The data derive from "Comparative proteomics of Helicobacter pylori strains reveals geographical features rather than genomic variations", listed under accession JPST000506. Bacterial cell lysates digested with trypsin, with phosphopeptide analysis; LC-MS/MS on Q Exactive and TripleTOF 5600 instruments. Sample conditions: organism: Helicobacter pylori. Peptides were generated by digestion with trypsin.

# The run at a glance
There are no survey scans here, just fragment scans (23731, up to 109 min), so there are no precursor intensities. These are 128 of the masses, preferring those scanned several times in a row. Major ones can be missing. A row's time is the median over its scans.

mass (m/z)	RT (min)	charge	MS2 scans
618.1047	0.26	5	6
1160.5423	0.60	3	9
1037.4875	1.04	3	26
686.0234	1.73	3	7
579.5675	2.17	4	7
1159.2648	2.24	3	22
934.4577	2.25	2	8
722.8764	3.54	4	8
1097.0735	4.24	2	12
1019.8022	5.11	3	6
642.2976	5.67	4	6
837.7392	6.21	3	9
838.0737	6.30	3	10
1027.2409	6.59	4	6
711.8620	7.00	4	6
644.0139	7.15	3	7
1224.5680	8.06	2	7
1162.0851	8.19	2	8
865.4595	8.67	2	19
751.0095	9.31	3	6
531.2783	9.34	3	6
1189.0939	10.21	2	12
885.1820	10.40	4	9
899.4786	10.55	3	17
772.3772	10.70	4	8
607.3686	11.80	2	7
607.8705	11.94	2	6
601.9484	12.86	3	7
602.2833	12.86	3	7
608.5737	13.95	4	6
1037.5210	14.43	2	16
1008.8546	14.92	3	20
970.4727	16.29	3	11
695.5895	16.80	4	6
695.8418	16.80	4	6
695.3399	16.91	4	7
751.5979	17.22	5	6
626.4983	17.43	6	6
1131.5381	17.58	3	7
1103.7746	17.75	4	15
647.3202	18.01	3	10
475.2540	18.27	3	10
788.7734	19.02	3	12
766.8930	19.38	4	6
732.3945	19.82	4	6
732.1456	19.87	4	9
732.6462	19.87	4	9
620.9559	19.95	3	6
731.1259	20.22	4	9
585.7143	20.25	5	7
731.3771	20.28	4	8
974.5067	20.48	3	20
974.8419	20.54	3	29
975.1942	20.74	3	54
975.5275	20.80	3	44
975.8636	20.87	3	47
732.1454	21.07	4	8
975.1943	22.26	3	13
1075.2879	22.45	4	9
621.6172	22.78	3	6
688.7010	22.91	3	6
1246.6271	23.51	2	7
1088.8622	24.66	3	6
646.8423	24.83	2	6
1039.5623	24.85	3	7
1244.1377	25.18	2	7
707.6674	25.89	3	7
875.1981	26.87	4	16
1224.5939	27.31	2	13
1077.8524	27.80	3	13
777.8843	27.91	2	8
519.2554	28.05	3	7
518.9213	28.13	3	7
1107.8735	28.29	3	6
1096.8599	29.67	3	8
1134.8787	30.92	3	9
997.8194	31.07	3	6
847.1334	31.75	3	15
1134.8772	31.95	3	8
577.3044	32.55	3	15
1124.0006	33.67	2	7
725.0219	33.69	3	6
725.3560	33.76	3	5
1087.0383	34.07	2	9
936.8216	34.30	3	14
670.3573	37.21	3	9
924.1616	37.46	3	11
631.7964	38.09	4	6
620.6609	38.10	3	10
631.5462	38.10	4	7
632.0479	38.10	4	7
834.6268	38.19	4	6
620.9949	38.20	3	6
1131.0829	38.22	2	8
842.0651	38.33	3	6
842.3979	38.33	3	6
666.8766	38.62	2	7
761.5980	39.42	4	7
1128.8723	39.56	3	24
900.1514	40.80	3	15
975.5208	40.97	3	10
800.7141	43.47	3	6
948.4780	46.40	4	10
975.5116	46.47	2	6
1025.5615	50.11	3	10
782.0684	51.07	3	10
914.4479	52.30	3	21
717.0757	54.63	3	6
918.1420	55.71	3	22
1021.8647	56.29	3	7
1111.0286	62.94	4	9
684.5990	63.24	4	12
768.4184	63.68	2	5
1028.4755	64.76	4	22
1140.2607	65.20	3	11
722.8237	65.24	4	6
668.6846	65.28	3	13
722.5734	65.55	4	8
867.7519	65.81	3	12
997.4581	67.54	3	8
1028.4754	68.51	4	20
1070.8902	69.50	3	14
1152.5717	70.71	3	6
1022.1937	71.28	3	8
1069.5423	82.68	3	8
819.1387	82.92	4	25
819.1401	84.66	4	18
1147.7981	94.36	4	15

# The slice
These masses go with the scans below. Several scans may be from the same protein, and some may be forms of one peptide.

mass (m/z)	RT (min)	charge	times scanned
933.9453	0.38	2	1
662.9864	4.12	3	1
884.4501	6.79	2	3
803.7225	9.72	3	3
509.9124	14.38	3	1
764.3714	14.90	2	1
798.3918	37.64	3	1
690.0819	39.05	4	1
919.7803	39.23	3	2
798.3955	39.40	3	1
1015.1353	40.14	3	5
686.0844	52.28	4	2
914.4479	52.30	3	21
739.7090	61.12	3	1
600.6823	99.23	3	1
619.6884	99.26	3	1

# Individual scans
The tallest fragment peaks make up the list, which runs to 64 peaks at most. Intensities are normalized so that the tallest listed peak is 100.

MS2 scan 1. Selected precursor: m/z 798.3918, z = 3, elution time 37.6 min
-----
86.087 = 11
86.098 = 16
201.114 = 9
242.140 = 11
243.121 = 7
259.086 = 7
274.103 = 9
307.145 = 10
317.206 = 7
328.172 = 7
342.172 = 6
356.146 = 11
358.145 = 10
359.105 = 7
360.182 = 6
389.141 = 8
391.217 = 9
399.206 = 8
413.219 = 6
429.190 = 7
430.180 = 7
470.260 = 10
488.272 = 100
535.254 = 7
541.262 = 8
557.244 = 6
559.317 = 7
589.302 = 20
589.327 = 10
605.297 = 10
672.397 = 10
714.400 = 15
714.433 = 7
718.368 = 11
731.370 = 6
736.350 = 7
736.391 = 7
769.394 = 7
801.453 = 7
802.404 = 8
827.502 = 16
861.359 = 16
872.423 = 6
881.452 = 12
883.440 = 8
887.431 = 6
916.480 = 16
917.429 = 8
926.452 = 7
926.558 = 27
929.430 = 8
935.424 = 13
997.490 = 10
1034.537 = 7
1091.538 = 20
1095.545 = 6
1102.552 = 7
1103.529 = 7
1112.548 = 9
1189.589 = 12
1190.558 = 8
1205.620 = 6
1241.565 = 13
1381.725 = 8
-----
What each peak is: 86.10 = imm(L/I), 559.32 = y6, 672.40 = y7, 801.45 = y8, 872.42 = y18-NH3^2+, 916.48 = y9, 917.43 = b9-H2O, 1091.54 = b11, 1102.55 = y10, 1189.59 = y11
Assignment: FPIFQGGMGVGISWDELAGNVAK (90%)

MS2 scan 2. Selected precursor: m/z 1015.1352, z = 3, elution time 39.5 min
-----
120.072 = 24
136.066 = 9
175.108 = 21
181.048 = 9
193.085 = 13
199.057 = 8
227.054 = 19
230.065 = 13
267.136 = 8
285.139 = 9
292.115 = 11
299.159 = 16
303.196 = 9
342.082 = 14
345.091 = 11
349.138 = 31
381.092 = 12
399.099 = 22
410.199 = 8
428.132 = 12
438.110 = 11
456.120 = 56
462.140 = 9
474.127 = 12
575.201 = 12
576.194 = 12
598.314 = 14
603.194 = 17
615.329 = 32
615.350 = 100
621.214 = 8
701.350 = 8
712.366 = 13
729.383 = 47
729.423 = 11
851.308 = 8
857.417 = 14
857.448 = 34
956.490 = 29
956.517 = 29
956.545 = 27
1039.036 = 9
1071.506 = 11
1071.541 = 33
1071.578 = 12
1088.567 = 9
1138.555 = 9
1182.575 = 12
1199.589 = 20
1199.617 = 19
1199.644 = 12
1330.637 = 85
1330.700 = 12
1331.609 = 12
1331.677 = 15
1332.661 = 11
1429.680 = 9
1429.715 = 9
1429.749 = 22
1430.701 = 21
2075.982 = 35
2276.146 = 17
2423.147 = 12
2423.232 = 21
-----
What each peak is: no ion series assigned
Assignment: unknown

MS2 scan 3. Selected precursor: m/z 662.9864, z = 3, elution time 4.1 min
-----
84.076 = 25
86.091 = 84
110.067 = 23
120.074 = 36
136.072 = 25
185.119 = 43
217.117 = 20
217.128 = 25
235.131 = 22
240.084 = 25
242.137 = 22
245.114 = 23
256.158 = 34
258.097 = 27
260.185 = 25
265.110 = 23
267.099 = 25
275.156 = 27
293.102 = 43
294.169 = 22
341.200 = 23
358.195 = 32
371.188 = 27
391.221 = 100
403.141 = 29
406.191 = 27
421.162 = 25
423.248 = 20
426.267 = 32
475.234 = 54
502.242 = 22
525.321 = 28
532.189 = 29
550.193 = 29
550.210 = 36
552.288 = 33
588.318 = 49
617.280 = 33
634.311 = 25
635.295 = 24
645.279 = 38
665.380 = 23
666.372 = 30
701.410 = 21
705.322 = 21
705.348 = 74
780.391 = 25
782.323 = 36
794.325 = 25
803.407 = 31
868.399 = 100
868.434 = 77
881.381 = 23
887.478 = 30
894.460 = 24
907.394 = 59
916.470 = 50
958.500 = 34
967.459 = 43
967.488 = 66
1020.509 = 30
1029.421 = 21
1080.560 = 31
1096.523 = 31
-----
What each peak is: 421.16 = b3, 475.23 = y8-H2O^2+, 550.21 = b4, 617.28 = y5-NH3, 634.31 = y5, 645.28 = b5-H2O, 705.35 = y6, 868.43 = y7, 967.49 = y8, 1020.51 = b8, 1080.56 = y9
Assignment: EQYEIPFIVYANEPFK (90%)

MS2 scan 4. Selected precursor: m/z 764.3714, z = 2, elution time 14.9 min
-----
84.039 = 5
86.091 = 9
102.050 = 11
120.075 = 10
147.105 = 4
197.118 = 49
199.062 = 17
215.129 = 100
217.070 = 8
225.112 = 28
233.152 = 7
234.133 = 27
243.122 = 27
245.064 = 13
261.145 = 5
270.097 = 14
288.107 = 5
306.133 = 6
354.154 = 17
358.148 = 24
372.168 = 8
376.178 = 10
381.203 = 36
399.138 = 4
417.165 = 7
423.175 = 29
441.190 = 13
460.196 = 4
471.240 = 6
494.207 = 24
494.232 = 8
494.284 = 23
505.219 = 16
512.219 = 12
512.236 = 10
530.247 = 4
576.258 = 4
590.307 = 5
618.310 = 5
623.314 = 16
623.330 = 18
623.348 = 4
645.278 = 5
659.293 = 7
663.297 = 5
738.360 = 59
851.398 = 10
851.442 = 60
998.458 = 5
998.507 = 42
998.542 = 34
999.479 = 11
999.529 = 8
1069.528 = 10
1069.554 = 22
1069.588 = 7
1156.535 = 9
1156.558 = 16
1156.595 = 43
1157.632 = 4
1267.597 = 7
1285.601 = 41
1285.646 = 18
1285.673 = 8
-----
What each peak is: 441.19 = b4-H2O, 512.24 = b5-H2O, 530.25 = b5, 623.35 = y5, 659.29 = b6-H2O, 738.36 = y6, 851.44 = y7, 998.51 = y8, 1069.55 = y9, 1156.60 = y10, 1267.60 = y11-H2O, 1285.65 = y11
Assignment: EIESAFIDELFSK (99%)

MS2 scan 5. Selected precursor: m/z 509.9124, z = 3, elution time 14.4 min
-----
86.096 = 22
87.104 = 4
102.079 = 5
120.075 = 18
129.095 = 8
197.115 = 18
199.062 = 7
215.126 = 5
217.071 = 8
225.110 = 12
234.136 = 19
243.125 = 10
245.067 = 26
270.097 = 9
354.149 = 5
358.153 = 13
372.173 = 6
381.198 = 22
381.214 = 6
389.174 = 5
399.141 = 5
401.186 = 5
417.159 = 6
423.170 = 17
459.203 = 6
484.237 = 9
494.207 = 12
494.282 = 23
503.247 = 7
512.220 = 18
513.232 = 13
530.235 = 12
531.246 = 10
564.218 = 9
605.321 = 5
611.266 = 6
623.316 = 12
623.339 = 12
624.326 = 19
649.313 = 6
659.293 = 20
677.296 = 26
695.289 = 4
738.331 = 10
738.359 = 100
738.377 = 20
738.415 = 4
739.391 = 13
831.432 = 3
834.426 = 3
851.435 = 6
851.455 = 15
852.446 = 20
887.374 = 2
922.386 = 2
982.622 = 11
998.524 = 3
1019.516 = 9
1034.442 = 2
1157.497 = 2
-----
Same neutral mass as scan 4, at another charge. Shared peaks include scan 4's b5, y5, y6, y7 and y8.
What each peak is: 86.10 = imm(L/I), 372.17 = b3, 381.21 = y3, 459.20 = b4, 530.24 = b5, 605.32 = y5-H2O, 623.34 = y5, 659.29 = b6-H2O, 738.36 = y6, 834.43 = y7-NH3, 851.46 = y7, 998.52 = y8, 1034.44 = b9
Assignment: EIESAFIDELFSK (99%)

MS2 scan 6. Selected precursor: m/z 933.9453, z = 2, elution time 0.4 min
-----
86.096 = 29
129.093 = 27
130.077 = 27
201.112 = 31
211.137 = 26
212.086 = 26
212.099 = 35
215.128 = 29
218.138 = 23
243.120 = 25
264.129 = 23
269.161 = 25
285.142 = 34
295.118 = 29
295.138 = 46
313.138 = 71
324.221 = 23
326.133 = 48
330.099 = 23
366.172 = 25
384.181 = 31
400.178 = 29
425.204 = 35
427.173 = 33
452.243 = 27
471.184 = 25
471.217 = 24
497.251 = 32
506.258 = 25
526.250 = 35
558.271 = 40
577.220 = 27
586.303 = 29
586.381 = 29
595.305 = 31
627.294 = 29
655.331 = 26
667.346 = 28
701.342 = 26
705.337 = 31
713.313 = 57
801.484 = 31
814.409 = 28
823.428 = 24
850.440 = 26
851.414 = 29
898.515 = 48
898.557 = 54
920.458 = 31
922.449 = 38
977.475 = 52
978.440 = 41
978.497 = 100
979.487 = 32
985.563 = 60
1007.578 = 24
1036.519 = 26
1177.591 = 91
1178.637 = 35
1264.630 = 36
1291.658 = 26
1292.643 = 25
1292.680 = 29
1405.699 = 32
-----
What each peak is: 86.10 = imm(L/I), 326.13 = b3-H2O, 920.46 = y9, 977.48 = y10, 1177.59 = y12
Assignment: DIDTMLSLGASGVQMATR selected as M+1 (55%); alternatively something unlisted (45%)

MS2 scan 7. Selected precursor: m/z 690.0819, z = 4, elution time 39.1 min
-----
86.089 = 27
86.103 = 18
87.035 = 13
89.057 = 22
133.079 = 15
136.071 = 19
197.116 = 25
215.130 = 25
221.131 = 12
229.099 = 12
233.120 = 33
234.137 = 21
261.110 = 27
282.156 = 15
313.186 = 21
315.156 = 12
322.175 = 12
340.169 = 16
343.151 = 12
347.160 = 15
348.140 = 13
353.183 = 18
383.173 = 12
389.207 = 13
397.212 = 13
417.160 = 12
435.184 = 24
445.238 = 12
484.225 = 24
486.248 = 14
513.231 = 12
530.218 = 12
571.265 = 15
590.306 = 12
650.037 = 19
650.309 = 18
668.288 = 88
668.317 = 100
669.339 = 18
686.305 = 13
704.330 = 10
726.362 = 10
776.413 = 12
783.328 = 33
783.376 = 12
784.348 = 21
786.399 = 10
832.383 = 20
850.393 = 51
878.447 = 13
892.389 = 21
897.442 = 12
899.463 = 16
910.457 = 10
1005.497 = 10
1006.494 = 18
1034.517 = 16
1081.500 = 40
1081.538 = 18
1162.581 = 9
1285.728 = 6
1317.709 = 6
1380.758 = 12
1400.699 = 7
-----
What each peak is: 313.19 = QIA internal, 383.17 = y7-H2O^2+, 397.21 = y3, 435.18 = b4, 571.27 = y5, 650.31 = y6-H2O, 668.32 = y6, 704.33 = b7-H2O, 832.38 = b8-H2O, 850.39 = b8, 1034.52 = b10, 1081.50 = y10, 1162.58 = b11
Assignment: M(ox)LSSLSSQIAQISNSLNALDPSSYSK (90%)

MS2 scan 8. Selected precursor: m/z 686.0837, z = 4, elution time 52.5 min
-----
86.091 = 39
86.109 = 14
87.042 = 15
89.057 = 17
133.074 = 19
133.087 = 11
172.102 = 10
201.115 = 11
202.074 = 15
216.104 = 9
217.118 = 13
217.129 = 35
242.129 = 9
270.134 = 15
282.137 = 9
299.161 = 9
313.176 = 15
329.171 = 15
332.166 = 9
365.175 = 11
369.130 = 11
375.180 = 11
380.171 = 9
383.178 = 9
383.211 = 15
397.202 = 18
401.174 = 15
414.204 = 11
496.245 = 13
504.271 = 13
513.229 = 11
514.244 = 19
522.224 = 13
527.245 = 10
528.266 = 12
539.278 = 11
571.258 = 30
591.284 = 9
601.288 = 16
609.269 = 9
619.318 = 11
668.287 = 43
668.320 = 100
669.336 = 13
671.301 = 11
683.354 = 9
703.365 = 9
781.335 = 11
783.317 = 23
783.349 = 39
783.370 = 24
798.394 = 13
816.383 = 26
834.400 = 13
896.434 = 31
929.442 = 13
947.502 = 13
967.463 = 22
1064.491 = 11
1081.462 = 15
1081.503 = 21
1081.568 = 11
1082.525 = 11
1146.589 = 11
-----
Against scan 7, this peptide measures about 15.99 Da lighter. The peaks in common include scan 7's y3, y6 and y10. Moved by the same mass: scan 7's b8 to 834.40, b11 to 1146.59.
What each peak is: 217.12 = y2-NH3, 332.17 = b3, 383.18 = y7-H2O^2+, 397.20 = y3, 619.32 = b6, 668.32 = y6, 783.35 = y7, 798.39 = y15^2+, 816.38 = b8-H2O, 834.40 = b8, 896.43 = y8, 947.50 = b9, 967.46 = y9, 1064.49 = y10-NH3, 1081.50 = y10, 1146.59 = b11
Assignment: MLSSLSSQIAQISNSLNALDPSSYSK (90%)

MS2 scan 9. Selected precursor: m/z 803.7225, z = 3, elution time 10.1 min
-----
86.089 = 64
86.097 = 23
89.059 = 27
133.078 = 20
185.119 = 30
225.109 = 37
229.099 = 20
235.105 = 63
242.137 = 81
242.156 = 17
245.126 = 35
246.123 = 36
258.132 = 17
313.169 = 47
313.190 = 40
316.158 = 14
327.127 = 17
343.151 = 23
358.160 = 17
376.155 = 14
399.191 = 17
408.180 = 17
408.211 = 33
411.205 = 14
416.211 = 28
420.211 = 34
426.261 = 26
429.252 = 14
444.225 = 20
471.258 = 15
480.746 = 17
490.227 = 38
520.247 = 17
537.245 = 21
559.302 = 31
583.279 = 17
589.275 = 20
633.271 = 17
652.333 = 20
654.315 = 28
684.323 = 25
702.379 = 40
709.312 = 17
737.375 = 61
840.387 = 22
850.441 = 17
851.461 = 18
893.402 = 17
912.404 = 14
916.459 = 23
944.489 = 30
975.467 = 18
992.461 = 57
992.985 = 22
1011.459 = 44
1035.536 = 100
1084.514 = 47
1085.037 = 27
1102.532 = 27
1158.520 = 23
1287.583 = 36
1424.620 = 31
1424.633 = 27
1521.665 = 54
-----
What each peak is: 86.10 = imm(L/I), 245.13 = b2, 471.26 = y5-NH3, 916.46 = y9, 1102.53 = y10
Assignment: FPIFQGGM(ox)GVGISWDELAGNVAK (60%); alternatively something unlisted (40%)

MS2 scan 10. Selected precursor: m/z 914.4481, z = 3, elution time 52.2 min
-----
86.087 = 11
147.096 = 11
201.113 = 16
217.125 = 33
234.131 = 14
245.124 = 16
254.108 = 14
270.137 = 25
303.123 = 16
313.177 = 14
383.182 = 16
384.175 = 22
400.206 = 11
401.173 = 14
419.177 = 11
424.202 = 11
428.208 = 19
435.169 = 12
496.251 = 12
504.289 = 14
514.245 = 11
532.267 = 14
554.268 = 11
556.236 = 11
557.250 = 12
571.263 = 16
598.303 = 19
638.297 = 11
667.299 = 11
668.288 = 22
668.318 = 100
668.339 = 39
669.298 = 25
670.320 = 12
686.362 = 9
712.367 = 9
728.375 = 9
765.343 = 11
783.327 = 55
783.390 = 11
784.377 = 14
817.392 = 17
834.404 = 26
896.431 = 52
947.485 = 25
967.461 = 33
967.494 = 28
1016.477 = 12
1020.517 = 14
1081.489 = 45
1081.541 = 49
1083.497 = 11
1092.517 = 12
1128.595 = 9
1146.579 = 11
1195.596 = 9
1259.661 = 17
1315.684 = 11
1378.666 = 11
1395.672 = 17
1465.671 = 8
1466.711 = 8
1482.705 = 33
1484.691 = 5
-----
Same neutral mass as scan 8, at another charge and at about the same time. Recurring here: scan 8's b8, b9, b11, y6, y8 and y9.
What each peak is: 571.26 = y5, 668.32 = y6, 765.34 = y7-H2O, 834.40 = b8, 896.43 = y8, 947.49 = b9, 967.46 = y9, 1146.58 = b11, 1259.66 = b12, 1395.67 = y13, 1465.67 = y14-NH3, 1482.71 = y14
Assignment: MLSSLSSQIAQISNSLNALDPSSYSK (90%)

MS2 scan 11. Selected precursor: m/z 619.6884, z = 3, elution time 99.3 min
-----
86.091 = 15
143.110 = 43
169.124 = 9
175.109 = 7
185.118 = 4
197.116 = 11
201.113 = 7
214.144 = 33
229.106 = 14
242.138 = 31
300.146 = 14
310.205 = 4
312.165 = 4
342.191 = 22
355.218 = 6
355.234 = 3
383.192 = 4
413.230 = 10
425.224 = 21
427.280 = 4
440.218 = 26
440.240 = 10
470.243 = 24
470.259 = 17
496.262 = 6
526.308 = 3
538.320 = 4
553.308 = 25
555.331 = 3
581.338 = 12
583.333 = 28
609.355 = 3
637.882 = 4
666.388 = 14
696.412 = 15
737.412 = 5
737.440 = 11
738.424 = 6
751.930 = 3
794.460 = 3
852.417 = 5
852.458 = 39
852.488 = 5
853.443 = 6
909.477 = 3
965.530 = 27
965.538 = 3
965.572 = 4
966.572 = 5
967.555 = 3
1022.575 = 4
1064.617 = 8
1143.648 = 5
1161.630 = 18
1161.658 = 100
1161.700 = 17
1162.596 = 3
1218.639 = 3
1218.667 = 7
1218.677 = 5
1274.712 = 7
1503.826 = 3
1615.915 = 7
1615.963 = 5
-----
What each peak is: 355.23 = b3, 440.24 = y4, 470.26 = b4, 581.34 = y11^2+, 609.36 = PVIDAL internal, 637.88 = y12^2+, 737.44 = y7, 751.93 = y14^2+, 852.46 = y8, 965.54 = y9, 1064.62 = y10, 1143.65 = y11-H2O, 1161.66 = y11, 1615.96 = y15
Assignment: (cam)-IALDLLPVIDALLGAHR (75%); alternatively something unlisted (25%)

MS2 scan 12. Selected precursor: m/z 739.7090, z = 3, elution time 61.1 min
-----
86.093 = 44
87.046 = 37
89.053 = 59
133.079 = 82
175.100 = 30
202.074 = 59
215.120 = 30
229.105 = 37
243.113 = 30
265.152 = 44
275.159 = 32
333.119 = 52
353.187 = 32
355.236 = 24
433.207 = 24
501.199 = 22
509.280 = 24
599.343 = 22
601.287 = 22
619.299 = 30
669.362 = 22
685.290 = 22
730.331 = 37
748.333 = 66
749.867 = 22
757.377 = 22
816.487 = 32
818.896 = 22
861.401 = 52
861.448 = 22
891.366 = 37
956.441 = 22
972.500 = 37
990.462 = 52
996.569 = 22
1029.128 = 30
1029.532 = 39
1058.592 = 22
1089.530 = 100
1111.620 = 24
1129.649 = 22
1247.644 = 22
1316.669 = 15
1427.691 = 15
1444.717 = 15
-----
What each peak is: 86.09 = imm(L/I), 333.12 = b3, 601.29 = y5-H2O, 619.30 = y5, 730.33 = y6-H2O, 748.33 = y6, 972.50 = b9, 990.46 = y8, 1029.53 = b10, 1089.53 = y9, 1316.67 = y12, 1427.69 = y13-NH3, 1444.72 = y13
Assignment: SNMITLLQAGVVEIETENQK (99%)

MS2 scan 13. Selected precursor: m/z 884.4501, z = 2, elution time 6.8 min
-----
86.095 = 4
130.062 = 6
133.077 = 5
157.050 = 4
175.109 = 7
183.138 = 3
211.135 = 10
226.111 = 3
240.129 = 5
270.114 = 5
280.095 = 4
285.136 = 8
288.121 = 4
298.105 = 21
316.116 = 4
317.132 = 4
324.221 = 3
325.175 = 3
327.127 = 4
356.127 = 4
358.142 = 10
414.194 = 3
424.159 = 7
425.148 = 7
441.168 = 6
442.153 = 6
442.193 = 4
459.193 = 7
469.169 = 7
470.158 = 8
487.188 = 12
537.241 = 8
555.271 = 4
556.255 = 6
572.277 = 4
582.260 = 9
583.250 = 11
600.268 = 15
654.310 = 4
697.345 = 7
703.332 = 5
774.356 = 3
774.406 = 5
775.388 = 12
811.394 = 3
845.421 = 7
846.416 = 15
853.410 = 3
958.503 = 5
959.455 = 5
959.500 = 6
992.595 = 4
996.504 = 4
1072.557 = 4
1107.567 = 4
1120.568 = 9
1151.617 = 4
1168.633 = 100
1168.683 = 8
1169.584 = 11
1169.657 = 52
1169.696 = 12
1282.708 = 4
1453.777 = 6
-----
What each peak is: 86.10 = imm(L/I), 459.19 = y3-NH3, 469.17 = b4-H2O, 470.16 = b4-NH3, 487.19 = b4, 572.28 = y4-NH3, 582.26 = b5-H2O, 583.25 = b5-NH3, 600.27 = b5, 703.33 = y6, 845.42 = y8, 958.50 = y9, 959.50 = y9 13C, 1151.62 = y11-NH3, 1168.63 = y11
Assignment: EWGNIPIIAAGGIWDR (90%)

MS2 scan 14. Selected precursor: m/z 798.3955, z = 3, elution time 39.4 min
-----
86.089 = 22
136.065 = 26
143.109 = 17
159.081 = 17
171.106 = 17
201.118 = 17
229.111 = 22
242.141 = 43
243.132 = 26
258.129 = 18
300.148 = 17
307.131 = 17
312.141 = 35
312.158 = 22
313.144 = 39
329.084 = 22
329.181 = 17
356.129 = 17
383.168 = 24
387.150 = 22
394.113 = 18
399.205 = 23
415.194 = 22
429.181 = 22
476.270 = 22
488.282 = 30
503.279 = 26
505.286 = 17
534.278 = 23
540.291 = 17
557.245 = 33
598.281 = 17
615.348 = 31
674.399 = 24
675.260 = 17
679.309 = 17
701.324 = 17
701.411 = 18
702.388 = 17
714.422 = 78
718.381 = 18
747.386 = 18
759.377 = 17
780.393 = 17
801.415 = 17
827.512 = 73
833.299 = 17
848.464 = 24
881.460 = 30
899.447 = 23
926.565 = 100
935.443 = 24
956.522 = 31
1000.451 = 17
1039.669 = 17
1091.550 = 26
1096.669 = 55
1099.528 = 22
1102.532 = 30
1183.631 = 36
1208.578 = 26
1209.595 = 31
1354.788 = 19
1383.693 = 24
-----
What each peak is: 488.28 = y5, 505.29 = b4, 747.39 = b7, 899.45 = y9-NH3, 935.44 = b9, 1091.55 = b11, 1102.53 = y10
Assignment: FPIFQGGMGVGISWDELAGNVAK (90%)

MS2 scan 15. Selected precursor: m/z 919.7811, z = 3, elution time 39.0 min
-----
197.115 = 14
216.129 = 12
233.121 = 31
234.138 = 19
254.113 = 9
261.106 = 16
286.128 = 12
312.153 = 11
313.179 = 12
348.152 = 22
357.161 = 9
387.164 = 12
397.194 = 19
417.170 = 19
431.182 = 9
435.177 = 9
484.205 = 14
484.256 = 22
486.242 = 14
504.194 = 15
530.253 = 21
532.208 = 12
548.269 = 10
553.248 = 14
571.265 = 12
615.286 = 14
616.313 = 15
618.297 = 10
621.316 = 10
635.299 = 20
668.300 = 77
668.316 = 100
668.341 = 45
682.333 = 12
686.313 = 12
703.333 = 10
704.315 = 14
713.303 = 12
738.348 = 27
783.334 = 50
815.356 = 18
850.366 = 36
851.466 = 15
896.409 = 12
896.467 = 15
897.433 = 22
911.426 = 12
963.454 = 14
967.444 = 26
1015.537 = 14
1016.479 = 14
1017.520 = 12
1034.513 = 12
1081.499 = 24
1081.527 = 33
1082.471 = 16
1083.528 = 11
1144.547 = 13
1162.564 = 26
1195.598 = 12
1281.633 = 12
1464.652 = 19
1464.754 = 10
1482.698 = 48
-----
Same neutral mass as scan 7, in a different charge state and at about the same time. The peaks in common include scan 7's b10, b11, y5 and y6.
What each peak is: 216.13 = y2-H2O, 234.14 = y2, 348.15 = b3, 417.17 = b4-H2O, 530.25 = b5-H2O, 548.27 = b5, 553.25 = y5-H2O, 571.27 = y5, 635.30 = b6, 668.32 = y6, 704.32 = b7-H2O, 783.33 = y7, 896.41 = y8, 963.45 = b9, 967.44 = y9, 1016.48 = b10-H2O, 1034.51 = b10, 1081.53 = y10, 1144.55 = b11-H2O, 1162.56 = b11, 1281.63 = y12, 1464.65 = y14-H2O, 1482.70 = y14
Assignment: M(ox)LSSLSSQIAQISNSLNALDPSSYSK (90%)

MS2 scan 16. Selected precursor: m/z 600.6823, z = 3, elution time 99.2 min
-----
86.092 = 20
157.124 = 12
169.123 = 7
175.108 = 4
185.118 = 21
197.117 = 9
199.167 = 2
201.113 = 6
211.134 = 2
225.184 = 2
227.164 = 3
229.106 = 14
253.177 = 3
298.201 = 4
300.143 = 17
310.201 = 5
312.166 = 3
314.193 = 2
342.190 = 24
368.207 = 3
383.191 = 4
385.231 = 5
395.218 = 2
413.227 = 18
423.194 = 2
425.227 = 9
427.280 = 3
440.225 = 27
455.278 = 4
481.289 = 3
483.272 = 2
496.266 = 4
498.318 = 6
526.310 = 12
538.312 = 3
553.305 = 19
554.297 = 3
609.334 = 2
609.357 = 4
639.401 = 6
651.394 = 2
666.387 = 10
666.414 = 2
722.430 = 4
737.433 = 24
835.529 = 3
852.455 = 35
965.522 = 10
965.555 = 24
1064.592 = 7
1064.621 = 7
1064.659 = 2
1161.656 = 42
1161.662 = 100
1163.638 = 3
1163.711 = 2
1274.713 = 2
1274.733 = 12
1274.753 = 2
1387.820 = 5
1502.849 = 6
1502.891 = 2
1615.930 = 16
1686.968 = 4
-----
What each peak is: 395.22 = b4-H2O, 413.23 = b4, 440.23 = y4, 455.28 = LDLL internal, 483.27 = y9^2+, 526.31 = b5, 553.31 = y5, 609.36 = PVIDAL internal, 639.40 = b6, 666.41 = y6, 737.43 = y7, 835.53 = b8, 852.46 = y8, 965.56 = y9, 1064.62 = y10, 1161.66 = y11, 1274.75 = y12, 1387.82 = y13, 1502.85 = y14, 1615.93 = y15, 1686.97 = y16
Assignment: IALDLLPVIDALLGAHR (99%)

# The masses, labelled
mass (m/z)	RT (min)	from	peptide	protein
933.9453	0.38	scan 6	DIDTMLSLGASGVQMATR selected as M+1 (uncertain)	2-nitropropane dioxygenase (A0A0B2E3F3), if the peptide is right
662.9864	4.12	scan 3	EQYEIPFIVYANEPFK	eptA
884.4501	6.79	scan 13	EWGNIPIIAAGGIWDR	2-nitropropane dioxygenase (A0A0B2E3F3)
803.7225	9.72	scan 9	FPIFQGGM(ox)GVGISWDELAGNVAK (uncertain)	2-nitropropane dioxygenase (A0A0B2E3F3), if the peptide is right
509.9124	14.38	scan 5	EIESAFIDELFSK	Polyprenyl synthetase family protein (A0A7K1NYJ3)
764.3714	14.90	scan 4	EIESAFIDELFSK	Polyprenyl synthetase family protein (A0A7K1NYJ3)
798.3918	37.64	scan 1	FPIFQGGMGVGISWDELAGNVAK	2-nitropropane dioxygenase (A0A0B2E3F3)
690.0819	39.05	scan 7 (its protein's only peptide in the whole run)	M(ox)LSSLSSQIAQISNSLNALDPSSYSK	Outer membrane protein (A0AB74KKT9) (rests on one peptide)
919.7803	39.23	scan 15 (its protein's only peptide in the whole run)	M(ox)LSSLSSQIAQISNSLNALDPSSYSK	Outer membrane protein (A0AB74KKT9) (rests on one peptide)
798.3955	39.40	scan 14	FPIFQGGMGVGISWDELAGNVAK	2-nitropropane dioxygenase (A0A0B2E3F3)
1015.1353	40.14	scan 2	unknown	-
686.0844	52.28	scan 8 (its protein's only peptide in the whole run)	MLSSLSSQIAQISNSLNALDPSSYSK	Outer membrane protein (A0AB74KKT9) (rests on one peptide)
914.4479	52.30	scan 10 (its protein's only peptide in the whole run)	MLSSLSSQIAQISNSLNALDPSSYSK	Outer membrane protein (A0AB74KKT9) (rests on one peptide)
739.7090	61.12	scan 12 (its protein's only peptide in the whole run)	SNMITLLQAGVVEIETENQK	atpC (rests on one peptide)
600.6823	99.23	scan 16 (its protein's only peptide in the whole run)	IALDLLPVIDALLGAHR	grpE (rests on one peptide)
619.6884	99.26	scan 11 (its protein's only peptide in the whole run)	(cam)-IALDLLPVIDALLGAHR (uncertain)	grpE, if the peptide is right (rests on one peptide)

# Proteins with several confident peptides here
- Scans 1, 13 and 14: 2 peptides of 2-nitropropane dioxygenase (C2842_03950, A0A0B2E3F3). These scans cover residues 17-39 and 210-225 of its 363 residues. Scans 6 and 9 may belong here too.